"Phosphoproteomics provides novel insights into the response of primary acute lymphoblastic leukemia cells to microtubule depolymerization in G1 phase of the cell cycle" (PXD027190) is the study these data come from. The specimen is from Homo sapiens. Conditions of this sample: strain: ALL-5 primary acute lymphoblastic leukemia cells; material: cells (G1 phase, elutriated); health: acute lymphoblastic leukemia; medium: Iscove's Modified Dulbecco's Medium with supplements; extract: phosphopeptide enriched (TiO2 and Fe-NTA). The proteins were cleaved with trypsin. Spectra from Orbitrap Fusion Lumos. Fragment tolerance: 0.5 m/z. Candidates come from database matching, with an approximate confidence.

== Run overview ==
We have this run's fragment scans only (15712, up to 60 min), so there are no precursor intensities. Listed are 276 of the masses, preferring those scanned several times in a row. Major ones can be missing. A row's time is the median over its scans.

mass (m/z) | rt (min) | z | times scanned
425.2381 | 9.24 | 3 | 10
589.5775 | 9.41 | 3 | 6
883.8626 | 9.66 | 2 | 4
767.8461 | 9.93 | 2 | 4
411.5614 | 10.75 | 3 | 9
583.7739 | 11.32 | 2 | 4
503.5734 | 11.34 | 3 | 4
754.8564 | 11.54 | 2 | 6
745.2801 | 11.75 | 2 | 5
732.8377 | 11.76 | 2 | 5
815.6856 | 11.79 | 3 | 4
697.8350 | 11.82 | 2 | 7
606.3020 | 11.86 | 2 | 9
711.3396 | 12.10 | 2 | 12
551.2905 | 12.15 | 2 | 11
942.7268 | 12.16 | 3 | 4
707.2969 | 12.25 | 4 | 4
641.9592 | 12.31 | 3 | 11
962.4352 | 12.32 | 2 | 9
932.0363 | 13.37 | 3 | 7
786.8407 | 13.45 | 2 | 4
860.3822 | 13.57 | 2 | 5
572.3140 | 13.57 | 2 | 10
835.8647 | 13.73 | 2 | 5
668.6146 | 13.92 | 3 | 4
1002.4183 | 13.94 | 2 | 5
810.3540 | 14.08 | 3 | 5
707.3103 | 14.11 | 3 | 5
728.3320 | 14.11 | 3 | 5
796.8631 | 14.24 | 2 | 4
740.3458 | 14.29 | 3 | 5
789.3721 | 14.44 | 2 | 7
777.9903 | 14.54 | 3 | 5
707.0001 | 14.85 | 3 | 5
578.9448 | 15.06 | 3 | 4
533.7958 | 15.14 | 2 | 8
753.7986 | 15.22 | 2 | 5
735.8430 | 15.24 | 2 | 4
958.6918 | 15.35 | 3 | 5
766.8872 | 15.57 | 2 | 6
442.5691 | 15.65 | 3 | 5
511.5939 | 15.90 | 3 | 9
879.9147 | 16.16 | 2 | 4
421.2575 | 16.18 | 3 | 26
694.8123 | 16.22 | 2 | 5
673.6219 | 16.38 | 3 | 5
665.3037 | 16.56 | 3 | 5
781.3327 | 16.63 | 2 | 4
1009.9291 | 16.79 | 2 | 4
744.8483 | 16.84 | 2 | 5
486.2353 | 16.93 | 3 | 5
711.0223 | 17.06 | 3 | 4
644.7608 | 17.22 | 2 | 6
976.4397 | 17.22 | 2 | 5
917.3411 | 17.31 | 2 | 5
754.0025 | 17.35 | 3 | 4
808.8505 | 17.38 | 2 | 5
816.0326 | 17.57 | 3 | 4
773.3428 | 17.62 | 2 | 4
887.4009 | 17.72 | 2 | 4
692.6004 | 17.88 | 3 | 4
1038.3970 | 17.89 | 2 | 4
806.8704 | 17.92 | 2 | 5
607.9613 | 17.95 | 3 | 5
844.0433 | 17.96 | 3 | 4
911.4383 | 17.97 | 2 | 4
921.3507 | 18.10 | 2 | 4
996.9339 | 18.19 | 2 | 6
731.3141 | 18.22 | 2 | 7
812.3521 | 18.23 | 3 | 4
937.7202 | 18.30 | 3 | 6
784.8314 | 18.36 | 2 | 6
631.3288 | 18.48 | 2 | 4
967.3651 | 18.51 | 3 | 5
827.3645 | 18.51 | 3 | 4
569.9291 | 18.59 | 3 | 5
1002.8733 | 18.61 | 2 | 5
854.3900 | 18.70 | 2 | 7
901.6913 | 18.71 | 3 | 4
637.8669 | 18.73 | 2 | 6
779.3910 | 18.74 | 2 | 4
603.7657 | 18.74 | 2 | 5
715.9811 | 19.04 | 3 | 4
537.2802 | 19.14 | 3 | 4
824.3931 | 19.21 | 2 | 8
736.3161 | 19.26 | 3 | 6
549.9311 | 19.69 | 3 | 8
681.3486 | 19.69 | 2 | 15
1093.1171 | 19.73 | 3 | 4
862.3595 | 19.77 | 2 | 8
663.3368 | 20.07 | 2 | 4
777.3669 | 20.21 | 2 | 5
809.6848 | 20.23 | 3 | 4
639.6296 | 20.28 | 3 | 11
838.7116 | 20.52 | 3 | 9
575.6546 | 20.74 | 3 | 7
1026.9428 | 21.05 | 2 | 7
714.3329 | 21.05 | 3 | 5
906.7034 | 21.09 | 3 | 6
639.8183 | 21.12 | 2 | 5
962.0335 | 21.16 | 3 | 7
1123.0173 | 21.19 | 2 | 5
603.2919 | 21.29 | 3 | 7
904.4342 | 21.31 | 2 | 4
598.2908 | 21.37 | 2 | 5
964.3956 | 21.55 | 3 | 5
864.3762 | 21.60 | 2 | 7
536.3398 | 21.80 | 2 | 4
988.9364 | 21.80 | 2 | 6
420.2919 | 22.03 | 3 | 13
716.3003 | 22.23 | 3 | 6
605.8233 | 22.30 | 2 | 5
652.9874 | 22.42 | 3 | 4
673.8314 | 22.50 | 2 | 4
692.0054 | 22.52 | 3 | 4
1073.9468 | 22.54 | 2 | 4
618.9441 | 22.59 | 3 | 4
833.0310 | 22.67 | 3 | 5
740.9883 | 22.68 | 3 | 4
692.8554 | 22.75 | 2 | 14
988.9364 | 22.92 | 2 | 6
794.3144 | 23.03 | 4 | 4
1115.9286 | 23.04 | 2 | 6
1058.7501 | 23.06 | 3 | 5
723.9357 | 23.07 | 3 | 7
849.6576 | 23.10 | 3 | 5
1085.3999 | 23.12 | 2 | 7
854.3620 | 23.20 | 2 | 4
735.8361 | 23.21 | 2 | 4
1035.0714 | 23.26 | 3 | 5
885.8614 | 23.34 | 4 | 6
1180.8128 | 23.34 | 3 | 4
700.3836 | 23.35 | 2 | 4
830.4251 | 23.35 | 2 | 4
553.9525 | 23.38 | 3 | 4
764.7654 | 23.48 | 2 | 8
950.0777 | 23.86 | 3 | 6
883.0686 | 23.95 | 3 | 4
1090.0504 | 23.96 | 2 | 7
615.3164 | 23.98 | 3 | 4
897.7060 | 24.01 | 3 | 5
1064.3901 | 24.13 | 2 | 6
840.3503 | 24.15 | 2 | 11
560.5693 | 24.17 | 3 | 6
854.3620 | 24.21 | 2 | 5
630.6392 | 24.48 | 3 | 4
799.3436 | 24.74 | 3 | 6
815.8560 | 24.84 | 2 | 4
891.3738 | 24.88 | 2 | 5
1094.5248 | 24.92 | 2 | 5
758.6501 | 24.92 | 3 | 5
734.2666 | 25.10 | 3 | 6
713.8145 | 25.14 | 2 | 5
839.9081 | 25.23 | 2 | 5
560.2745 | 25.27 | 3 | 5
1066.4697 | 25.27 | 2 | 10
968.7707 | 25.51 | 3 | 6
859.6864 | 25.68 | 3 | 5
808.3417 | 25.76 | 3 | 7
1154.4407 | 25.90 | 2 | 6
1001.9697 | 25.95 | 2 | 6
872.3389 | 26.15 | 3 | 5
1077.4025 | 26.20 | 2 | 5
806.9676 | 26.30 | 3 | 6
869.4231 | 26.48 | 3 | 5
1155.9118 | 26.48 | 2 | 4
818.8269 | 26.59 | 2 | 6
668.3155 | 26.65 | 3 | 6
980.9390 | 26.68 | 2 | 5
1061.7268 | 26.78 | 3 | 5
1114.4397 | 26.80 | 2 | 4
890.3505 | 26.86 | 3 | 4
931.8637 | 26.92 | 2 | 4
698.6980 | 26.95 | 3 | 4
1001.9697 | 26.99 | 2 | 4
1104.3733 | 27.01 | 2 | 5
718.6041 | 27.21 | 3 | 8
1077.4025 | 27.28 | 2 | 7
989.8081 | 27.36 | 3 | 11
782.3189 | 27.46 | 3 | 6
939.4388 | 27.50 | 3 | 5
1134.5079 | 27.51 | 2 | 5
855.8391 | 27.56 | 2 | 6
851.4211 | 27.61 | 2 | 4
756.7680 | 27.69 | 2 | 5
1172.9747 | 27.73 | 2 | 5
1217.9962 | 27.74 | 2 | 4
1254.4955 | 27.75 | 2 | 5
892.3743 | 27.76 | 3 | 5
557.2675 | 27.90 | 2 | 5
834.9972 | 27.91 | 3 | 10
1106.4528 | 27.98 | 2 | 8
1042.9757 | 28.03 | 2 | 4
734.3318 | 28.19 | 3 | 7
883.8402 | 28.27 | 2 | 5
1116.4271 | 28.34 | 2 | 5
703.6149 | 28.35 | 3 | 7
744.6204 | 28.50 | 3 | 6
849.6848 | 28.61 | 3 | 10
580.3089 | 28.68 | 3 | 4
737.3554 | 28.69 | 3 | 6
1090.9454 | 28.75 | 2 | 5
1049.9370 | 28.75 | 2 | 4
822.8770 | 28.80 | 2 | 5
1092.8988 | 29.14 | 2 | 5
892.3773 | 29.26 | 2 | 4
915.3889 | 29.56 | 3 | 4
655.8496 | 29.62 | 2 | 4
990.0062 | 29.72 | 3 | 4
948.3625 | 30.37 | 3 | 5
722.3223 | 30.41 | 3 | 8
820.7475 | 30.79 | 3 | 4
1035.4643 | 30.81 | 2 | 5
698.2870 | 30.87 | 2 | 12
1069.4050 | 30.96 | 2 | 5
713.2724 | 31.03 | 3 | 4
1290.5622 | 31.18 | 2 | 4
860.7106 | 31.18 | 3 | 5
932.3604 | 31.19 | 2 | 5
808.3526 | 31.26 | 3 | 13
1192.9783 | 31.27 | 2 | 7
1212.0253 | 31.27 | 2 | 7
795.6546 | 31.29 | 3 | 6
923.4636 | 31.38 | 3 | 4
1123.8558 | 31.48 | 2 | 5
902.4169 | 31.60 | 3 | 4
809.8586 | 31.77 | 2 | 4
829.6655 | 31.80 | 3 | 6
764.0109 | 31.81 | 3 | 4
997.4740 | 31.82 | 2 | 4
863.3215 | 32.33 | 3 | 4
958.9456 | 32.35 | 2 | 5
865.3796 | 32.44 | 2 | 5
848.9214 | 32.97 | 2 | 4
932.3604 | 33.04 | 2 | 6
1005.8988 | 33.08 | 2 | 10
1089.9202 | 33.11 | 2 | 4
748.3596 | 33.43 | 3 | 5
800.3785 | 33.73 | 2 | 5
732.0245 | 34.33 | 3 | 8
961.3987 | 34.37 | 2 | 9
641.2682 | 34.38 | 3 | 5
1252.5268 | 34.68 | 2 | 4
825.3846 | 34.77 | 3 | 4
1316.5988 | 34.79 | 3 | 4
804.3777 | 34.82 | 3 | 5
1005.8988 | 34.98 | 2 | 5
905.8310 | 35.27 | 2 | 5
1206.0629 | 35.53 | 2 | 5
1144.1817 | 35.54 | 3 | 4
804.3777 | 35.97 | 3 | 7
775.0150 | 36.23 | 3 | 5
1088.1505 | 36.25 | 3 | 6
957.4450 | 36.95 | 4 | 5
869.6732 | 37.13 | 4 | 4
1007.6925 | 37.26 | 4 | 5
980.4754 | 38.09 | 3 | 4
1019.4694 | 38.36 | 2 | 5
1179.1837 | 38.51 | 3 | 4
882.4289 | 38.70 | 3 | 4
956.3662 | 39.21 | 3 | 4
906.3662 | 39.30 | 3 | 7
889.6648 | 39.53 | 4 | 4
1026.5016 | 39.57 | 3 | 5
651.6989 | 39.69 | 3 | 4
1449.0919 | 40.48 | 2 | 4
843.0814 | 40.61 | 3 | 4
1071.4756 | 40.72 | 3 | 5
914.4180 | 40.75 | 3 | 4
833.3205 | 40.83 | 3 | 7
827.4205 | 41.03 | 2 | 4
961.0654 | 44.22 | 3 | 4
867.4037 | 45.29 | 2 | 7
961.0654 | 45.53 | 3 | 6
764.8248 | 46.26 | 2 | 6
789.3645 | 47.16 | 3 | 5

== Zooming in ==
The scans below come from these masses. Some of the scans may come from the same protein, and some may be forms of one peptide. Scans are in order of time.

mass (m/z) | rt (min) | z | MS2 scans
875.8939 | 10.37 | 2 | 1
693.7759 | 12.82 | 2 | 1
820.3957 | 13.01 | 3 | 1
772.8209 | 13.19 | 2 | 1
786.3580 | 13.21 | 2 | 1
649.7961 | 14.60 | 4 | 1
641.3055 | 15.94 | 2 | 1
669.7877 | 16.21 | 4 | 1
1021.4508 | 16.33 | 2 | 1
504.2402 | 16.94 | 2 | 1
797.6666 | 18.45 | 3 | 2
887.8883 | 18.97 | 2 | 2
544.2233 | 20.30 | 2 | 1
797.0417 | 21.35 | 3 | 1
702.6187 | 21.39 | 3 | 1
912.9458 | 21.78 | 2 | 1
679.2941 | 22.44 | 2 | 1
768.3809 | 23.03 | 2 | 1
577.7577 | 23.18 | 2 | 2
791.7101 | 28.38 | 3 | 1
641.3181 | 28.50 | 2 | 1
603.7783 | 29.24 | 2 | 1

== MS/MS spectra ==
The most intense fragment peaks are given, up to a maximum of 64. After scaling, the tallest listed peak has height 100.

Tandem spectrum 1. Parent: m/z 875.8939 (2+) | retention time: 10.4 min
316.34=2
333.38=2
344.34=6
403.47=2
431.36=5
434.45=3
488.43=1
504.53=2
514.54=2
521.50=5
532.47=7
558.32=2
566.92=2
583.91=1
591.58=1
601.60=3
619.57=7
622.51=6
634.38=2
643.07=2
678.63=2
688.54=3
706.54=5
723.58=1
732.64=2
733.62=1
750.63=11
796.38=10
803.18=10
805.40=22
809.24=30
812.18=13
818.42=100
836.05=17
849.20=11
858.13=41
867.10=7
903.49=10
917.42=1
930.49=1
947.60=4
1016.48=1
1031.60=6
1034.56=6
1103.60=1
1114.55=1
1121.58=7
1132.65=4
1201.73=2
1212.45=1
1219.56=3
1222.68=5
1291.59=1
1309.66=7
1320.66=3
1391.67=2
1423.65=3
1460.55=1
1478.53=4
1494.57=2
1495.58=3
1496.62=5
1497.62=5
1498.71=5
Fragment annotation: 333.38 -> y3 +ASR, 434.45 -> y4 +T, 521.50 -> y5 +S, 622.51 -> y6 +T, 750.63 -> y7 +Q, 566.92 -> y10++ +SQS[Phospho], 1219.56 -> y11 +S, 344.34 -> b1 +[TMT6plex]-N, 431.36 -> b2 +S, 532.47 -> b3 +T, 619.57 -> b4 +S, 706.54 -> b5 +S, 947.60 -> y9-H3PO4, 1034.56 -> y10-H3PO4, 1121.58 -> y11-H3PO4, 1222.68 -> y12-H3PO4, 1309.66 -> y13-H3PO4, 514.54 -> b3-H2O, 688.54 -> b5-H2O, 903.49 -> b7-H3PO4, 1031.60 -> b8-H3PO4, 403.47 -> a2, 867.10 -> parent-H2O++
Plausible peptides:
1. [TMT6plex]-NSTSSQS[Phospho]QTSTASR - high
Protein: Pre-mRNA 3'-end-processing factor FIP1 (FIP1L1, Q6UN15)

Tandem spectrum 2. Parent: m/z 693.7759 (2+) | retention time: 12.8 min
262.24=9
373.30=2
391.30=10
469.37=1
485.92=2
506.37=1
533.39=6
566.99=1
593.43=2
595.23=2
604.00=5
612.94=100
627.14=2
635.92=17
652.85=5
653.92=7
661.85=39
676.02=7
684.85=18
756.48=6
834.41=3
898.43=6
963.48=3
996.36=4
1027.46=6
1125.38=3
Fragment annotation: 262.24 -> y2 +SR, 391.30 -> y3 +E, 756.48 -> y6 +YSD, 996.36 -> b6, 1125.38 -> b7 +E, 373.30 -> y3-H2O, 533.39 -> b3-H3PO4, 898.43 -> b6-H3PO4, 1027.46 -> b7-H3PO4, 684.85 -> parent-H2O++
Plausible peptides:
1. [TMT6plex]-SM[Oxidation]S[Phospho]YSDESR - low
2. [TMT6plex]-S[Phospho]M[Oxidation]SYSDESR - very low
Protein: Serine/threonine-protein kinase SMG1 (SMG1, Q96Q15)

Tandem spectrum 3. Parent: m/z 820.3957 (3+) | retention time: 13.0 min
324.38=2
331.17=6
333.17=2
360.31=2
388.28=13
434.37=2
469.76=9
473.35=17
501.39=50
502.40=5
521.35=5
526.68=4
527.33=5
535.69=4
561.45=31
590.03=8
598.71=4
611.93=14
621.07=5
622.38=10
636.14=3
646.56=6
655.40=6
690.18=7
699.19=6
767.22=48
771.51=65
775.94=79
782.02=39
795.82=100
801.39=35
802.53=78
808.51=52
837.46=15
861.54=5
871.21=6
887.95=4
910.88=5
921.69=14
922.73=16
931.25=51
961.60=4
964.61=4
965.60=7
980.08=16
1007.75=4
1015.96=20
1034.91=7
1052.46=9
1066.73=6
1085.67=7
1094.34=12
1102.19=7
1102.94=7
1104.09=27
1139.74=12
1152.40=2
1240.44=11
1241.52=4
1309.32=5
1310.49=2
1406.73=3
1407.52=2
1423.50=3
Against scan 1, the neutral mass is about 708.39 Da heavier. Recurring here: that scan's y3, y4, y5 and y6.
Fragment annotation: 333.17 -> y3 +ASR, 434.37 -> y4 +T, 521.35 -> y5 +S, 622.38 -> y6 +T, 837.46 -> y8 +SQ, 965.60 -> y9 +Q, 1052.46 -> y10 +S, 1139.74 -> y11 +S, 980.08 -> y18++, 331.17 -> b1 +[TMT6plex]-T, 388.28 -> b2 +G, 501.39 -> b3 +L, 469.76 -> b7++, 922.73 -> y17-H2O++, 1015.96 -> y20-H3PO4++, 699.19 -> b12-H3PO4++, 964.61 -> b17-H3PO4++, 1094.34 -> b20-H3PO4++, 360.31 -> a2, 473.35 -> a3, 561.45 -> b9-H3PO4++ or y11-H2O++, 611.93 -> b10-H3PO4++ or y12-H2O++, 931.25 -> y17++ or y18-H3PO4++, 502.40 -> b3 13C
Plausible peptides:
1. [TMT6plex]-TGLPPSRNS[Phospho]TSSQSQTSTASR - medium
2. [TMT6plex]-TGLPPS[Phospho]RNSTSSQSQTSTASR - very low
3. [TMT6plex]-TGLPPSRNSTS[Phospho]SQSQTSTASR - very low
Protein: Pre-mRNA 3'-end-processing factor FIP1 (FIP1L1, Q6UN15)

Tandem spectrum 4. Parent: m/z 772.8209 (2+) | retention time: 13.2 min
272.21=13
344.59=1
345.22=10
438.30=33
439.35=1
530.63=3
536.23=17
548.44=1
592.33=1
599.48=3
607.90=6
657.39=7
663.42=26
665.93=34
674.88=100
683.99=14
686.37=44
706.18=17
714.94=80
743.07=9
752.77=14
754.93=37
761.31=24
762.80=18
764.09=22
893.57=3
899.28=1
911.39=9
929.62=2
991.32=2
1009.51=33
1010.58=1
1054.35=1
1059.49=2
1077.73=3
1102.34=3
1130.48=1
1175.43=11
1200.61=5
Fragment annotation: 272.21 -> y2 +PR, 536.23 -> y4 +PS[Phospho], 761.31 -> y6 +PQ, 1200.61 -> y10, 345.22 -> b1 +[TMT6plex]-D, 1009.51 -> b7, 438.30 -> y4-H3PO4, 663.42 -> y6-H3PO4, 1102.34 -> y10-H3PO4, 599.48 -> b4-H2O, 686.37 -> b5-H3PO4, 1175.43 -> b9-H3PO4, 911.39 -> b7-H3PO4 or y7-NH3, 764.09 -> parent-H2O++, 1010.58 -> b7 13C
Plausible peptides:
1. [TMT6plex]-DGQSS[Phospho]PQPS[Phospho]PR - medium
2. [TMT6plex]-DGQS[Phospho]SPQPS[Phospho]PR - very low
Protein: F-actin-uncapping protein LRRC16A (CARMIL1, Q5VZK9)

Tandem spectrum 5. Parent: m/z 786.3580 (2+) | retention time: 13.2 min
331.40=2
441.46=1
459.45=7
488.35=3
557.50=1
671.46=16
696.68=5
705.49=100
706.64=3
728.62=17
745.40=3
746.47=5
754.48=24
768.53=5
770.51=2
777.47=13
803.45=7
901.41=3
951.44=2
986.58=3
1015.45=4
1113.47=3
Fragment annotation: 488.35 -> y4, 901.41 -> y7 +VM[Oxidation]S[Phospho], 1113.47 -> y9 +PD, 331.40 -> b1 +[TMT6plex]-T, 459.45 -> b2 +Q, 671.46 -> b4 +PD, 770.51 -> b5 +V, 557.50 -> y5-H3PO4, 803.45 -> y7-H3PO4, 1015.45 -> y9-H3PO4, 441.46 -> b2-H2O, 986.58 -> b7-H3PO4, 777.47 -> parent-H2O++
Plausible peptides:
1. [TMT6plex]-TQPDVM[Oxidation]S[Phospho]QNAR - high
Protein: Serine/threonine-protein kinase SMG1 (SMG1, Q96Q15)

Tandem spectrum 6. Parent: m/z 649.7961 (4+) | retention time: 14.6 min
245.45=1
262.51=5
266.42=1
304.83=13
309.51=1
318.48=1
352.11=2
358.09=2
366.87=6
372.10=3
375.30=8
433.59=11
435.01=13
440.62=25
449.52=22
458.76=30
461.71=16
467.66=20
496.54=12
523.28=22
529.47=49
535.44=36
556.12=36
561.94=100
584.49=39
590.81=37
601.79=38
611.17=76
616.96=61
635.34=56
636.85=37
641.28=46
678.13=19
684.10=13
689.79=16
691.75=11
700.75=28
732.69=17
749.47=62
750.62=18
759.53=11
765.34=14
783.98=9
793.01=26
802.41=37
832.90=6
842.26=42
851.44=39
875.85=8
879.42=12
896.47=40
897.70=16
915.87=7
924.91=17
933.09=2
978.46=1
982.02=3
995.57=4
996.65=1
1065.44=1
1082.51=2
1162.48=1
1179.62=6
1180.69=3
Fragment annotation: 635.34 -> y5, 749.47 -> y6 +N, 375.30 -> y6++, 896.47 -> y7 +F, 995.57 -> y8 +V, 1179.62 -> y10 +PS, 641.28 -> y11++ +T, 924.91 -> b13++, 616.96 -> b13+++, 684.10 -> b15+++ +NS, 765.34 -> b17+++ +DE, 879.42 -> y7-NH3, 875.85 -> b13-H3PO4++, 732.69 -> b17-H3PO4+++, 689.79 -> y12++ or b16-H3PO4+++, 750.62 -> y6 13C, 996.65 -> y8 13C, 1180.69 -> y10 13C
Plausible peptides:
1. [TMT6plex]-ERERDHS[Phospho]PTPSVFNSDEER - medium
2. [TMT6plex]-ERERDHSPT[Phospho]PSVFNSDEER - very low
Protein: Pre-mRNA 3'-end-processing factor FIP1 (FIP1L1, Q6UN15)

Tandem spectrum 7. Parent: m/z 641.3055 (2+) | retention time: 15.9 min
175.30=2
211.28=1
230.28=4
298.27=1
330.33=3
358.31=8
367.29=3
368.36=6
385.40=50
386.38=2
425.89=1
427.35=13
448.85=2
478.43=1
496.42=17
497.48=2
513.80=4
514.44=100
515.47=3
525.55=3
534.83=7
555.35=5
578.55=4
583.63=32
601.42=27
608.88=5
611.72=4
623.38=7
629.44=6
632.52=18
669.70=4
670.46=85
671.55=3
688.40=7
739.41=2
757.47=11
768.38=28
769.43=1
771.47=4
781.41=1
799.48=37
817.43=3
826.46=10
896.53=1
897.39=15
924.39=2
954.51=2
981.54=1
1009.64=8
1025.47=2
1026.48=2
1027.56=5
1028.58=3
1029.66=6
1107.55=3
Fragment annotation: 175.30 -> y1 +R, 385.40 -> y3 +PL, 514.44 -> y4 +E, 629.44 -> y5 +D, 757.47 -> y6 +Q, 358.31 -> b1 +[TMT6plex]-Q, 768.38 -> b4 +S[Phospho]QD, 897.39 -> b5 +E, 1107.55 -> b7 +PL, 367.29 -> y3-H2O, 368.36 -> y3-NH3, 496.42 -> y4-H2O, 739.41 -> y6-H2O, 826.46 -> y7-H3PO4, 427.35 -> b2-H3PO4, 555.35 -> b3-H3PO4, 670.46 -> b4-H3PO4, 799.48 -> b5-H3PO4, 896.53 -> b6-H3PO4, 1009.64 -> b7-H3PO4, 330.33 -> a1, 632.52 -> parent-H2O++, 386.38 -> y3 13C, 497.48 -> y4-H2O 13C, 515.47 -> y4 13C, 671.55 -> b4-H3PO4 13C, 769.43 -> b4 13C
Plausible peptides:
1. [TMT6plex]-QS[Phospho]QDEPLR - high
Protein: TAR DNA-binding protein 43 (TARDBP, Q13148)

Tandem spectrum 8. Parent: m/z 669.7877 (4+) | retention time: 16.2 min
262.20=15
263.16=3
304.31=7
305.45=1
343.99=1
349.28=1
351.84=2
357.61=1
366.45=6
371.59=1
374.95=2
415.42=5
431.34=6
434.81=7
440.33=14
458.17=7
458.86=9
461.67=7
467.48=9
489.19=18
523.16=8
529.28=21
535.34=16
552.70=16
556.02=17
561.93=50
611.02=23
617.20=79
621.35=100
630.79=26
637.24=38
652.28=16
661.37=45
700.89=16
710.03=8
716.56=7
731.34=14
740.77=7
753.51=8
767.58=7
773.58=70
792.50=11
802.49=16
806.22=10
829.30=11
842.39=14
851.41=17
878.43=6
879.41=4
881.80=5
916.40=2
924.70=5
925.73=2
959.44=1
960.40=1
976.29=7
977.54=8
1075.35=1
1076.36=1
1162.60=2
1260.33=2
Fragment annotation: 304.31 -> y2 +ER, 829.30 -> y6, 976.29 -> y7 +F, 1162.60 -> y9 +SV, 881.80 -> y14++, 773.58 -> y18+++, 458.17 -> b5++, 924.70 -> b13++, 617.20 -> y5-H3PO4, 731.34 -> y6-H3PO4, 366.45 -> y6-H3PO4++, 878.43 -> y7-H3PO4, 977.54 -> y8-H3PO4, 621.35 -> y10-H2O++, 740.77 -> y18-H3PO4+++, 792.50 -> b11-H2O++, 842.39 -> b12-NH3++ or b12-H2O++, 879.41 -> y7-H3PO4 13C
Plausible peptides:
1. [TMT6plex]-ERERDHS[Phospho]PTPSVFNS[Phospho]DEER - medium
2. [TMT6plex]-ERERDHSPT[Phospho]PSVFNS[Phospho]DEER - very low
3. [TMT6plex]-ERERDHSPTPS[Phospho]VFNS[Phospho]DEER - very low
Protein: Pre-mRNA 3'-end-processing factor FIP1 (FIP1L1, Q6UN15)

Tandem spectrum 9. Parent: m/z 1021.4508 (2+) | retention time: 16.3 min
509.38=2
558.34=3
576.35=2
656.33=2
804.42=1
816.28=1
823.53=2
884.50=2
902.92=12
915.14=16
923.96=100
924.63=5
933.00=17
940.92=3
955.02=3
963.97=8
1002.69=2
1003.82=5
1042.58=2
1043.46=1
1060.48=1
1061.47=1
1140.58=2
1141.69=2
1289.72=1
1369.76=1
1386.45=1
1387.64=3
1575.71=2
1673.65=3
Fragment annotation: 1140.58 -> b9, 509.38 -> y5-H3PO4, 804.42 -> y8-H3PO4, 558.34 -> b4-H3PO4, 1042.58 -> b9-H3PO4, 1043.46 -> b9-H3PO4 13C
Plausible peptides:
1. [TMT6plex]-S[Phospho]GSDAGEARPPTPAS[Phospho]PR - low
2. [TMT6plex]-SGSDAGEARPPT[Phospho]PAS[Phospho]PR - very low
3. [TMT6plex]-SGS[Phospho]DAGEARPPTPAS[Phospho]PR - very low
4. [TMT6plex]-S[Phospho]GSDAGEARPPT[Phospho]PASPR - very low
Protein: Signal-induced proliferation-associated protein 1 (SIPA1, Q96FS4)

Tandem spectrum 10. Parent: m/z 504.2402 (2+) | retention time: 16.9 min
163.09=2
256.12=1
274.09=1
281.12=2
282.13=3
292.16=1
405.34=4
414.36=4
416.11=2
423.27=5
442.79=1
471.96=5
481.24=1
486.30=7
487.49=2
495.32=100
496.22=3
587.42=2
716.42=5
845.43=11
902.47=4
Fragment annotation: 163.09 -> y2 +GS, 292.16 -> y3 +E, 716.42 -> b4, 845.43 -> b5 +E, 902.47 -> b6 +G, 495.32 -> parent-H2O++
Plausible peptides:
1. [TMT6plex]-IEDEEGS - fairly high
2. [TMT6plex]-LEDEEGS - very low
Protein: Proliferating cell nuclear antigen (PCNA, P12004) (or a close relative)

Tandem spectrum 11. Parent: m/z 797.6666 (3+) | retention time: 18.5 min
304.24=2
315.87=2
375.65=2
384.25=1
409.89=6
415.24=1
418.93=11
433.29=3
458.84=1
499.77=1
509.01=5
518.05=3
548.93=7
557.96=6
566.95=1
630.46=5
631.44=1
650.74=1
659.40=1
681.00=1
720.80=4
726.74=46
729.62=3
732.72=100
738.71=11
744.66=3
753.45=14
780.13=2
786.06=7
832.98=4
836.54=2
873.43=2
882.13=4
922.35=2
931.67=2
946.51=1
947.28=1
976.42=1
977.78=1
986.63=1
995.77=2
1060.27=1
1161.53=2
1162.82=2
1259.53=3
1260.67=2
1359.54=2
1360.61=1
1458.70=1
Fragment annotation: 304.24 -> y2 +ER, 433.29 -> y3 +E, 1259.53 -> y10, 729.62 -> y12++ +PT, 315.87 -> b3++ +[TMT6plex]-ERD, 1161.53 -> y10-H3PO4, 836.54 -> b5-H3PO4, 418.93 -> b5-H3PO4++, 518.05 -> b7-H3PO4++, 732.72 -> b11-H3PO4++, 995.77 -> b15-H3PO4++, 1260.67 -> y10 13C
Plausible peptides:
1. [TMT6plex]-ERDHS[Phospho]PTPSVFNS[Phospho]DEER - fairly high
Protein: Pre-mRNA 3'-end-processing factor FIP1 (FIP1L1, Q6UN15)

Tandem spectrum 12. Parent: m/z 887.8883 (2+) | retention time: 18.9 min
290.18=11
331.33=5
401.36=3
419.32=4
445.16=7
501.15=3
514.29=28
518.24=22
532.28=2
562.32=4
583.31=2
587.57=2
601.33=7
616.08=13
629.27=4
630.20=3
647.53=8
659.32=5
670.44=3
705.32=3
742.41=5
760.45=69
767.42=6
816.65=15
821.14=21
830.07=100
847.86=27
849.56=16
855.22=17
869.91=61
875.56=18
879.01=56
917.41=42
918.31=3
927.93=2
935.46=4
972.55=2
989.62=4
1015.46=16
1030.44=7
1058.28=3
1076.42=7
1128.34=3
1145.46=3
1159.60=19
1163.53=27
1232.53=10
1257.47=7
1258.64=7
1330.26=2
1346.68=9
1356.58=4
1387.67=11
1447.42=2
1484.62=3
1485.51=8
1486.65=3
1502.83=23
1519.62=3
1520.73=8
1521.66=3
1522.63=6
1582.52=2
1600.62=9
Fragment annotation: 290.18 -> y2 +DR, 419.32 -> y3 +E, 518.24 -> y4 +V, 760.45 -> y6 +LE, 875.56 -> y7 +D, 989.62 -> y8 +N, 1076.42 -> y9 +S, 1163.53 -> y10 +S, 331.33 -> b1 +[TMT6plex]-T, 445.16 -> b2 +N, 1015.46 -> b7, 1257.47 -> b9 +LE, 1356.58 -> b10 +V, 1600.62 -> b12 +ED, 629.27 -> y5-H2O, 742.41 -> y6-H2O, 972.55 -> y8-NH3, 1145.46 -> y10-H2O, 1232.53 -> y11-H3PO4, 1346.68 -> y12-H3PO4, 514.29 -> b3-H3PO4, 601.33 -> b4-H3PO4, 917.41 -> b7-H3PO4, 1030.44 -> b8-H3PO4, 1159.60 -> b9-H3PO4, 1258.64 -> b10-H3PO4, 1387.67 -> b11-H3PO4, 1502.83 -> b12-H3PO4, 879.01 -> parent-H2O++, 918.31 -> b7-H3PO4 13C
Plausible peptides:
1. [TMT6plex]-TNS[Phospho]SSNDLEVEDR - low
2. [TMT6plex]-TNSS[Phospho]SNDLEVEDR - low
3. [TMT6plex]-TNSSS[Phospho]NDLEVEDR - very low
Protein: Spindle and kinetochore-associated protein 3 (SKA3, Q8IX90)

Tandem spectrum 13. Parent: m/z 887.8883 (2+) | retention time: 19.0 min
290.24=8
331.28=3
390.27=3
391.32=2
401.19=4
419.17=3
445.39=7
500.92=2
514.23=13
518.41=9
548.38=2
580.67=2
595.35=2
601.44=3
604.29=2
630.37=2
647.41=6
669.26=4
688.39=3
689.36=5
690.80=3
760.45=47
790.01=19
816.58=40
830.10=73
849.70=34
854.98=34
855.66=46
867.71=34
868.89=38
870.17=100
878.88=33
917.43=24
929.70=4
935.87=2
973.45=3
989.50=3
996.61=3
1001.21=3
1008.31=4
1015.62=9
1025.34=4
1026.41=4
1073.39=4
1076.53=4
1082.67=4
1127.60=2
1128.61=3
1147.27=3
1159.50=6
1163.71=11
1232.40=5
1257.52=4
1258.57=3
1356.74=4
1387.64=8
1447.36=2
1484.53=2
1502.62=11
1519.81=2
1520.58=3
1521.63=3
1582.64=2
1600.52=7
Fragment annotation: 290.24 -> y2 +DR, 419.17 -> y3 +E, 518.41 -> y4 +V, 647.41 -> y5 +E, 760.45 -> y6 +L, 989.50 -> y8 +ND, 1076.53 -> y9 +S, 1163.71 -> y10 +S, 331.28 -> b1 +[TMT6plex]-T, 445.39 -> b2 +N, 1015.62 -> b7, 1128.61 -> b8 +L, 1257.52 -> b9 +E, 1356.74 -> b10 +V, 401.19 -> y3-H2O, 630.37 -> y5-NH3, 514.23 -> b3-H3PO4, 595.35 -> b3-NH3, 601.44 -> b4-H3PO4, 688.39 -> b5-H3PO4, 917.43 -> b7-H3PO4, 1159.50 -> b9-H3PO4, 1387.64 -> b11-H3PO4, 1502.62 -> b12-H3PO4, 878.88 -> parent-H2O++
Plausible peptides:
1. [TMT6plex]-TNS[Phospho]SSNDLEVEDR - fairly high
Protein: Spindle and kinetochore-associated protein 3 (SKA3, Q8IX90)

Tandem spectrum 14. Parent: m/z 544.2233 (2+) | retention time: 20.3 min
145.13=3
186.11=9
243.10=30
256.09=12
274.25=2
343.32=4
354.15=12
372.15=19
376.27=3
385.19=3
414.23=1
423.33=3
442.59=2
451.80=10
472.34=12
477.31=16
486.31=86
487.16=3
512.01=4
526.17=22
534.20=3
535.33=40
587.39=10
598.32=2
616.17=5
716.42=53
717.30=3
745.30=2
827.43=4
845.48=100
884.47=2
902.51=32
Against scan 10, the neutral mass is about 79.97 Da heavier. Recurring here: that scan's b4, b5 and b6. Moved by the same mass: that scan's y2 to 243.10, y3 to 372.15.
Fragment annotation: 186.11 -> y1 +S[Phospho], 243.10 -> y2 +G, 372.15 -> y3 +E, 616.17 -> y5 +DE, 745.30 -> y6 +E, 343.32 -> b1 +[TMT6plex]-I, 472.34 -> b2 +E, 587.39 -> b3 +D, 716.42 -> b4 +E, 845.48 -> b5 +E, 902.51 -> b6 +G, 145.13 -> y2-H3PO4, 274.25 -> y3-H3PO4, 354.15 -> y3-H2O, 827.43 -> b5-H2O, 884.47 -> b6-H2O, 535.33 -> parent-H2O++, 717.30 -> b4 13C
Plausible peptides:
1. [TMT6plex]-IEDEEGS[Phospho] - fairly high
2. [TMT6plex]-LEDEEGS[Phospho] - very low
Protein: Proliferating cell nuclear antigen (PCNA, P12004) (or a close relative)

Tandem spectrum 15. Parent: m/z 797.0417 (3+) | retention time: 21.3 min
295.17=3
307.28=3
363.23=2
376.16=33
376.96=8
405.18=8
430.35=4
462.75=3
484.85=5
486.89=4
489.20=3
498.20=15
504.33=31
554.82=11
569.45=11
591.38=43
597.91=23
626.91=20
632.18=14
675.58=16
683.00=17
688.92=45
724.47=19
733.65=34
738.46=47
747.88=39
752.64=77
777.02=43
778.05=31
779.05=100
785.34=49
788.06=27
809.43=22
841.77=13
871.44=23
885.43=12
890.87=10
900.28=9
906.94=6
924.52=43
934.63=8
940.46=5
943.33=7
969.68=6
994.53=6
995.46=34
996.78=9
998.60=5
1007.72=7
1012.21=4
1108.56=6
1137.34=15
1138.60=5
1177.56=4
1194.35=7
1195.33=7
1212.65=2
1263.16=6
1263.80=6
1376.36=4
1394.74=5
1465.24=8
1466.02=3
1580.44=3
Fragment annotation: 376.16 -> y1 +K[TMT6plex], 504.33 -> y2 +Q, 591.38 -> y3 +S, 738.46 -> y4 +M[Oxidation], 809.43 -> y5 +A, 405.18 -> y5++, 924.52 -> y6 +D, 462.75 -> y6++, 995.46 -> y7 +A, 498.20 -> y7++, 1108.56 -> y8 +L, 554.82 -> y8++, 626.91 -> y10++ +GS, 430.35 -> b2 +[TMT6plex]-EA, 1137.34 -> b9, 569.45 -> b9++, 1194.35 -> b10 +G, 597.91 -> b10++, 1394.74 -> b12 +SL, 733.65 -> b13++ +A, 900.28 -> b16++ +DAM[Oxidation], 943.33 -> b17++ +S, 871.44 -> b7-H3PO4, 632.18 -> b11-H2O++, 688.92 -> b12-H2O++, 724.47 -> b13-H2O++, 890.87 -> b16-H2O++, 934.63 -> b17-H2O++, 998.60 -> b18-H2O++, 785.34 -> b6-NH3 or y13-H2O++, 376.96 -> y1 13C, 1195.33 -> b10 13C
Plausible peptides:
1. [TMT6plex]-EANNGSS[Phospho]PAGSLADAM[Oxidation]SQK[TMT6plex] - medium
2. [TMT6plex]-EANNGS[Phospho]SPAGSLADAM[Oxidation]SQK[TMT6plex] - very low
Protein: Signal transducer and activator of transcription 5B (STAT5B, P51692)

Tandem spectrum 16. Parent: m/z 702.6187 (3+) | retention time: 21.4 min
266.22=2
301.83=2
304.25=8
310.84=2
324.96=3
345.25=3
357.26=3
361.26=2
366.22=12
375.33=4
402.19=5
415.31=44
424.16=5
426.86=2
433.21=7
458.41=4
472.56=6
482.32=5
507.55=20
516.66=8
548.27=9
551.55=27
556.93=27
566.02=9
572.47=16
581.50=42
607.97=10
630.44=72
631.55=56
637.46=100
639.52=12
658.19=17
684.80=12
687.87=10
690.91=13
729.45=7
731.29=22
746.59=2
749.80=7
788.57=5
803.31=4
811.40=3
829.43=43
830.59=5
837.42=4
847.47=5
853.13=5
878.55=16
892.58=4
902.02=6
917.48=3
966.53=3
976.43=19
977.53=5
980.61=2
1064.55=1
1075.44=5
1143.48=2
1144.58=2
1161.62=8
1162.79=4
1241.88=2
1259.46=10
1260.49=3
Relative to scan 11, the neutral mass is about 285.14 Da lighter. Shared peaks include scan 11's y2, y3, y10 and y12++.
Fragment annotation: 304.25 -> y2 +ER, 433.21 -> y3 +E, 548.27 -> y4 +D, 829.43 -> y6 +NS[Phospho], 976.43 -> y7 +F, 1075.44 -> y8 +V, 1259.46 -> y10 +PS, 630.44 -> y10++, 729.45 -> y12++ +PT, 345.25 -> b1 +[TMT6plex]-D, 482.32 -> b2 +H, 847.47 -> b5 +S[Phospho]PT, 566.02 -> b8++ +PSV, 639.52 -> b9++ +F, 837.42 -> b12++ +NS[Phospho]D, 902.02 -> b13++ +E, 966.53 -> b14++ +E, 811.40 -> y6-H2O, 366.22 -> y6-H3PO4++, 1064.55 -> y9-H3PO4, 1161.62 -> y10-H3PO4, 324.96 -> b4-H3PO4++, 375.33 -> b5-H3PO4++, 507.55 -> b7-H2O++, 556.93 -> b8-H2O++, 788.57 -> b12-H3PO4++, 853.13 -> b13-H3PO4++, 917.48 -> b14-H3PO4++, 415.31 -> y6++ or y3-H2O, 581.50 -> y10-H3PO4++ or y9++, 731.29 -> y6-H3PO4 or b11-H3PO4++, 830.59 -> y6 13C, 1162.79 -> y10-H3PO4 13C, 1260.49 -> y10 13C
Plausible peptides:
1. [TMT6plex]-DHS[Phospho]PTPSVFNS[Phospho]DEER - high
Protein: Pre-mRNA 3'-end-processing factor FIP1 (FIP1L1, Q6UN15)

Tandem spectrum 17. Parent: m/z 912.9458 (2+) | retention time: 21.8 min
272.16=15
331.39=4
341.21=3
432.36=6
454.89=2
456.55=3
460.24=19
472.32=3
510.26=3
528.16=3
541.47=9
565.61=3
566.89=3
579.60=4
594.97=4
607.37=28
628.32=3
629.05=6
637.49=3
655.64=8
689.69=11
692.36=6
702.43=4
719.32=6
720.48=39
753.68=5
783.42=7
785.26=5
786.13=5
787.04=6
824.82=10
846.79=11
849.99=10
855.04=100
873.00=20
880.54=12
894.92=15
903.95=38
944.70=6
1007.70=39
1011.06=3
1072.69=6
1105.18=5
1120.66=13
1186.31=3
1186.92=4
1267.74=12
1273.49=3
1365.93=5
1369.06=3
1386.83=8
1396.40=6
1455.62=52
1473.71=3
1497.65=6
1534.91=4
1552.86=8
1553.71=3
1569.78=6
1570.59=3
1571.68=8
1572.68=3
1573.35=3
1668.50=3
Fragment annotation: 272.16 -> y2 +PR, 331.39 -> b1 +[TMT6plex]-T, 460.24 -> b2 +E, 607.37 -> b3 +F, 720.48 -> b4 +L, 1072.69 -> b7 +HSQ, 1386.83 -> b10 +NSL, 1553.71 -> b11 +S[Phospho], 341.21 -> y3-H3PO4, 541.47 -> y5-H3PO4, 783.42 -> y7-H3PO4, 1007.70 -> y9-H3PO4, 1120.66 -> y10-H3PO4, 1267.74 -> y11-H3PO4, 702.43 -> b4-H2O, 1552.86 -> b12-H3PO4, 692.36 -> a4, 903.95 -> parent-H2O++
Plausible peptides:
1. [TMT6plex]-TEFLHSQNSLS[Phospho]PR - fairly high
Protein: Signal-induced proliferation-associated protein 1 (SIPA1, Q96FS4)

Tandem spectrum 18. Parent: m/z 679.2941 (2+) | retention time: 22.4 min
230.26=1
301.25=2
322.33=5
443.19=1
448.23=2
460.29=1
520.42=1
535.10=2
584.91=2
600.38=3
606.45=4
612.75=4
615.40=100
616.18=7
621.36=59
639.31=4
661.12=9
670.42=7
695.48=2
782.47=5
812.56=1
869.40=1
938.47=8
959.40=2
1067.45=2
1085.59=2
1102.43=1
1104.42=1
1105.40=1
Fragment annotation: 322.33 -> y2 +FR, 301.25 -> b1 +[TMT6plex]-A, 695.48 -> b4 +FSC[Carbamidomethyl], 782.47 -> b5 +S, 869.40 -> b6 +S, 812.56 -> y7-H3PO4, 959.40 -> y8-H3PO4, 938.47 -> b7-H3PO4, 1085.59 -> b8-H3PO4, 670.42 -> parent-H2O++
Plausible peptides:
1. [TMT6plex]-AFSC[Carbamidomethyl]SSS[Phospho]FR - fairly high
Protein: Zinc finger protein 709 (ZNF709, Q8N972) (or a close relative)

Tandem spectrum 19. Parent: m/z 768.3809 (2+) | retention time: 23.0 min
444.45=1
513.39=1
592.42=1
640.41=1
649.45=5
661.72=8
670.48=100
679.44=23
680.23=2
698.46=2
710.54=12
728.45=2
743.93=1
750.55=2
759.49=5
Fragment annotation: 513.39 -> b3-H3PO4, 759.49 -> parent-H2O++
Plausible peptides:
1. [TMT6plex]-TLS[Phospho]LRNSIS[Phospho]R - very low
2. [TMT6plex]-TLS[Phospho]LRNS[Phospho]ISR - very low
3. [TMT6plex]-TLSLRNS[Phospho]IS[Phospho]R - very low
Protein: Signal-induced proliferation-associated protein 1 (SIPA1, Q96FS4), if the peptide is right

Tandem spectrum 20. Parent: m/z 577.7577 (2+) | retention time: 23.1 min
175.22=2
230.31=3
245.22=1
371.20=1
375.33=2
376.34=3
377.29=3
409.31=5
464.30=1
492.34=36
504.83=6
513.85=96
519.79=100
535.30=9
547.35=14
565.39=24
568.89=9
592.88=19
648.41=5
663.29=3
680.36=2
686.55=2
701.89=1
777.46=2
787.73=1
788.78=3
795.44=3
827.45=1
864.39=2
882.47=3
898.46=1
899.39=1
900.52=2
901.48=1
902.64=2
Fragment annotation: 175.22 -> y1 +R, 409.31 -> y3 +FS, 663.29 -> y5 +SS[Phospho], 492.34 -> b2 +[TMT6plex]-FD, 565.39 -> y5-H3PO4, 680.36 -> y6-H3PO4, 648.41 -> b4-H3PO4, 795.44 -> b5-H3PO4, 882.47 -> b6-H3PO4, 568.89 -> parent-H2O++
Plausible peptides:
1. [TMT6plex]-FDSS[Phospho]FSR - medium
2. [TMT6plex]-FDS[Phospho]SFSR - very low
Protein: Zinc finger protein 22 (ZNF22, P17026)

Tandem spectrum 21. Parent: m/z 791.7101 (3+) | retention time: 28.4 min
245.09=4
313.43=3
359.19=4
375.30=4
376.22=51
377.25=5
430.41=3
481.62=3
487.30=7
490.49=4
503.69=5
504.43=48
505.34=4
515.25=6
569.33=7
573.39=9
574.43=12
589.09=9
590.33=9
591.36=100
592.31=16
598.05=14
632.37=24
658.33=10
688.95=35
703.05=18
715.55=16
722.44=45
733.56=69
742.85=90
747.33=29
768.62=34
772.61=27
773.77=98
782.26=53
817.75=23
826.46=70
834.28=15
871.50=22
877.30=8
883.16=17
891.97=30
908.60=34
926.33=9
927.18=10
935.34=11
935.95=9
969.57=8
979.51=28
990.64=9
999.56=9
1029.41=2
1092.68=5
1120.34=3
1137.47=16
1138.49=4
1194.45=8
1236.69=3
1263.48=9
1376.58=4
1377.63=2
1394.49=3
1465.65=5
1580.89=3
Fragment annotation: 376.22 -> y1 +K[TMT6plex], 504.43 -> y2 +Q, 591.36 -> y3 +S, 722.44 -> y4 +M, 908.60 -> y6 +DA, 979.51 -> y7 +A, 490.49 -> y7++, 1092.68 -> y8 +L, 590.33 -> y9++ +S, 1236.69 -> y10 +G, 703.05 -> y12++ +PA, 359.19 -> b1 +[TMT6plex]-E, 430.41 -> b2 +A, 658.33 -> b4 +NN, 1137.47 -> b9, 569.33 -> b9++, 1194.45 -> b10 +G, 598.05 -> b10++, 1394.49 -> b12 +SL, 1465.65 -> b13 +A, 733.56 -> b13++, 1580.89 -> b14 +D, 826.46 -> b15++ +A, 891.97 -> b16++ +M, 935.34 -> b17++ +S, 999.56 -> b18++ +Q, 487.30 -> y2-NH3, 573.39 -> y3-H2O, 574.43 -> y3-NH3, 871.50 -> b7-H3PO4, 1263.48 -> b11-H2O, 632.37 -> b11-H2O++, 1376.58 -> b12-H2O, 688.95 -> b12-H2O++, 883.16 -> b16-H2O++, 926.33 -> b17-H2O++, 990.64 -> b18-H2O++, 377.25 -> y1 13C, 505.34 -> y2 13C, 1138.49 -> b9 13C
Plausible peptides:
1. [TMT6plex]-EANNGSS[Phospho]PAGSLADAMSQK[TMT6plex] - medium
2. [TMT6plex]-EANNGS[Phospho]SPAGSLADAMSQK[TMT6plex] - very low
Protein: Signal transducer and activator of transcription 5B (STAT5B, P51692)

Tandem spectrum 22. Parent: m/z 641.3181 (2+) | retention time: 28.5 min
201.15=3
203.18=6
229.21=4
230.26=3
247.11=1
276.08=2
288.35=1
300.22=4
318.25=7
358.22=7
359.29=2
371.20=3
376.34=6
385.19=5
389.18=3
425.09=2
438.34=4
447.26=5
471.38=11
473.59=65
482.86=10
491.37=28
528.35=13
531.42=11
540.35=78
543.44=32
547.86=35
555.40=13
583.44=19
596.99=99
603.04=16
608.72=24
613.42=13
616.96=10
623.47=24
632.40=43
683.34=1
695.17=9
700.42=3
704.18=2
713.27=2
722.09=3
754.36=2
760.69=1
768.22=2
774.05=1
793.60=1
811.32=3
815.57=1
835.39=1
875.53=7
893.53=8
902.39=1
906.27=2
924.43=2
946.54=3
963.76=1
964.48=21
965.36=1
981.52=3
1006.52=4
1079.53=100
Fragment annotation: 203.18 -> y2 +LA, 318.25 -> y3 +D, 389.18 -> y4 +A, 811.32 -> y8, 924.43 -> y9 +L, 358.22 -> b1 +[TMT6plex]-Q, 471.38 -> b2 +L, 528.35 -> b3 +G, 695.17 -> b4 +S[Phospho], 893.53 -> b6 +PT, 964.48 -> b7 +A, 1079.53 -> b8 +D, 300.22 -> y3-H2O, 371.20 -> y4-H2O, 713.27 -> y8-H3PO4, 875.53 -> b6-H2O, 946.54 -> b7-H2O, 981.52 -> b8-H3PO4, 632.40 -> parent-H2O++, 965.36 -> b7 13C
Plausible peptides:
1. [TMT6plex]-QLGS[Phospho]PTADLA - high
Protein: Signal-induced proliferation-associated protein 1 (SIPA1, Q96FS4)

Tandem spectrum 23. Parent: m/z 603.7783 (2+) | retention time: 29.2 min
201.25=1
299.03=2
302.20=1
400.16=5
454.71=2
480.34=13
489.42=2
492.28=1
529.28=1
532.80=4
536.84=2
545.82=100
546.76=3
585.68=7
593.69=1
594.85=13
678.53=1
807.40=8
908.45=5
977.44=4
Fragment annotation: 299.03 -> y2 +S[Phospho]L, 400.16 -> y3 +T, 492.28 -> b2 +[TMT6plex]-YV, 807.40 -> b5 +DAE, 908.45 -> b6 +T, 201.25 -> y2-H3PO4, 302.20 -> y3-H3PO4, 977.44 -> b7-H3PO4, 594.85 -> parent-H2O++
Plausible peptides:
1. [TMT6plex]-YVDAETS[Phospho]L - high
Protein: Sodium bicarbonate cotransporter 3 (SLC4A7, Q9Y6M7)

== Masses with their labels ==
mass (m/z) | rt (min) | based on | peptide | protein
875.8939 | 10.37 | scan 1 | [TMT6plex]-NSTSSQS[Phospho]QTSTASR | FIP1L1
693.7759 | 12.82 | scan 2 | [TMT6plex]-SM[Oxidation]S[Phospho]YSDESR (site uncertain) | SMG1
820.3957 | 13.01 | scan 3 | [TMT6plex]-TGLPPSRNS[Phospho]TSSQSQTSTASR (site uncertain) | FIP1L1
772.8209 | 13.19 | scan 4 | [TMT6plex]-DGQSS[Phospho]PQPS[Phospho]PR (site uncertain) | CARMIL1
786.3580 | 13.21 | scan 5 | [TMT6plex]-TQPDVM[Oxidation]S[Phospho]QNAR | SMG1
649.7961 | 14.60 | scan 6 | [TMT6plex]-ERERDHS[Phospho]PTPSVFNSDEER (site uncertain) | FIP1L1
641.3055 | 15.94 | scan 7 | [TMT6plex]-QS[Phospho]QDEPLR | TARDBP
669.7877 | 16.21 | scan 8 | [TMT6plex]-ERERDHS[Phospho]PTPSVFNS[Phospho]DEER (site uncertain) | FIP1L1
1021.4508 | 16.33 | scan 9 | [TMT6plex]-S[Phospho]GSDAGEARPPTPAS[Phospho]PR (site uncertain) | SIPA1
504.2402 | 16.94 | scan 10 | [TMT6plex]-IEDEEGS | PCNA (or a close relative)
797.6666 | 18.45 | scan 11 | [TMT6plex]-ERDHS[Phospho]PTPSVFNS[Phospho]DEER | FIP1L1
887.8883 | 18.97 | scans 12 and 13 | [TMT6plex]-TNS[Phospho]SSNDLEVEDR | SKA3
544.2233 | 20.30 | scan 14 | [TMT6plex]-IEDEEGS[Phospho] | PCNA (or a close relative)
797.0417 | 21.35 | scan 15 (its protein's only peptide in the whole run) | [TMT6plex]-EANNGSS[Phospho]PAGSLADAM[Oxidation]SQK[TMT6plex] (site uncertain) | STAT5B (rests on one peptide)
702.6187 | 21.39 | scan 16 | [TMT6plex]-DHS[Phospho]PTPSVFNS[Phospho]DEER | FIP1L1
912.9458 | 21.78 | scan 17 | [TMT6plex]-TEFLHSQNSLS[Phospho]PR | SIPA1
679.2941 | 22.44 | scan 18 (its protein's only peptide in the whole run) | [TMT6plex]-AFSC[Carbamidomethyl]SSS[Phospho]FR | ZNF709 (or a close relative) (rests on one peptide)
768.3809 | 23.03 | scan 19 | [TMT6plex]-TLS[Phospho]LRNSIS[Phospho]R (only a guess) | SIPA1, if the peptide is right
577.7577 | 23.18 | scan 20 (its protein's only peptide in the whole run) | [TMT6plex]-FDSS[Phospho]FSR (site uncertain) | ZNF22 (rests on one peptide)
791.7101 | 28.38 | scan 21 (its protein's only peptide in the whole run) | [TMT6plex]-EANNGSS[Phospho]PAGSLADAMSQK[TMT6plex] (site uncertain) | STAT5B (rests on one peptide)
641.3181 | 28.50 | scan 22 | [TMT6plex]-QLGS[Phospho]PTADLA | SIPA1
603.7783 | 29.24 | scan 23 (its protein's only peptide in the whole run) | [TMT6plex]-YVDAETS[Phospho]L | SLC4A7 (rests on one peptide)

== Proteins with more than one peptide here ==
- Scans 1, 3, 6, 8, 11 and 16: 5 peptides of Pre-mRNA 3'-end-processing factor FIP1 (FIP1L1, Q6UN15). These scans cover residues 266-286 and 486-504 of its 594 residues.
- Scans 2 and 5: 2 peptides of Serine/threonine-protein kinase SMG1 (SMG1, Q96Q15). These scans cover residues 140-148 and 3550-3560 of its 3661 residues.
- Scans 9, 17 and 22: 3 peptides of Signal-induced proliferation-associated protein 1 (SIPA1, Q96FS4). These scans cover residues 53-69, 829-841 and 1033-1042 of its 1042 residues. Scan 19 may belong here too.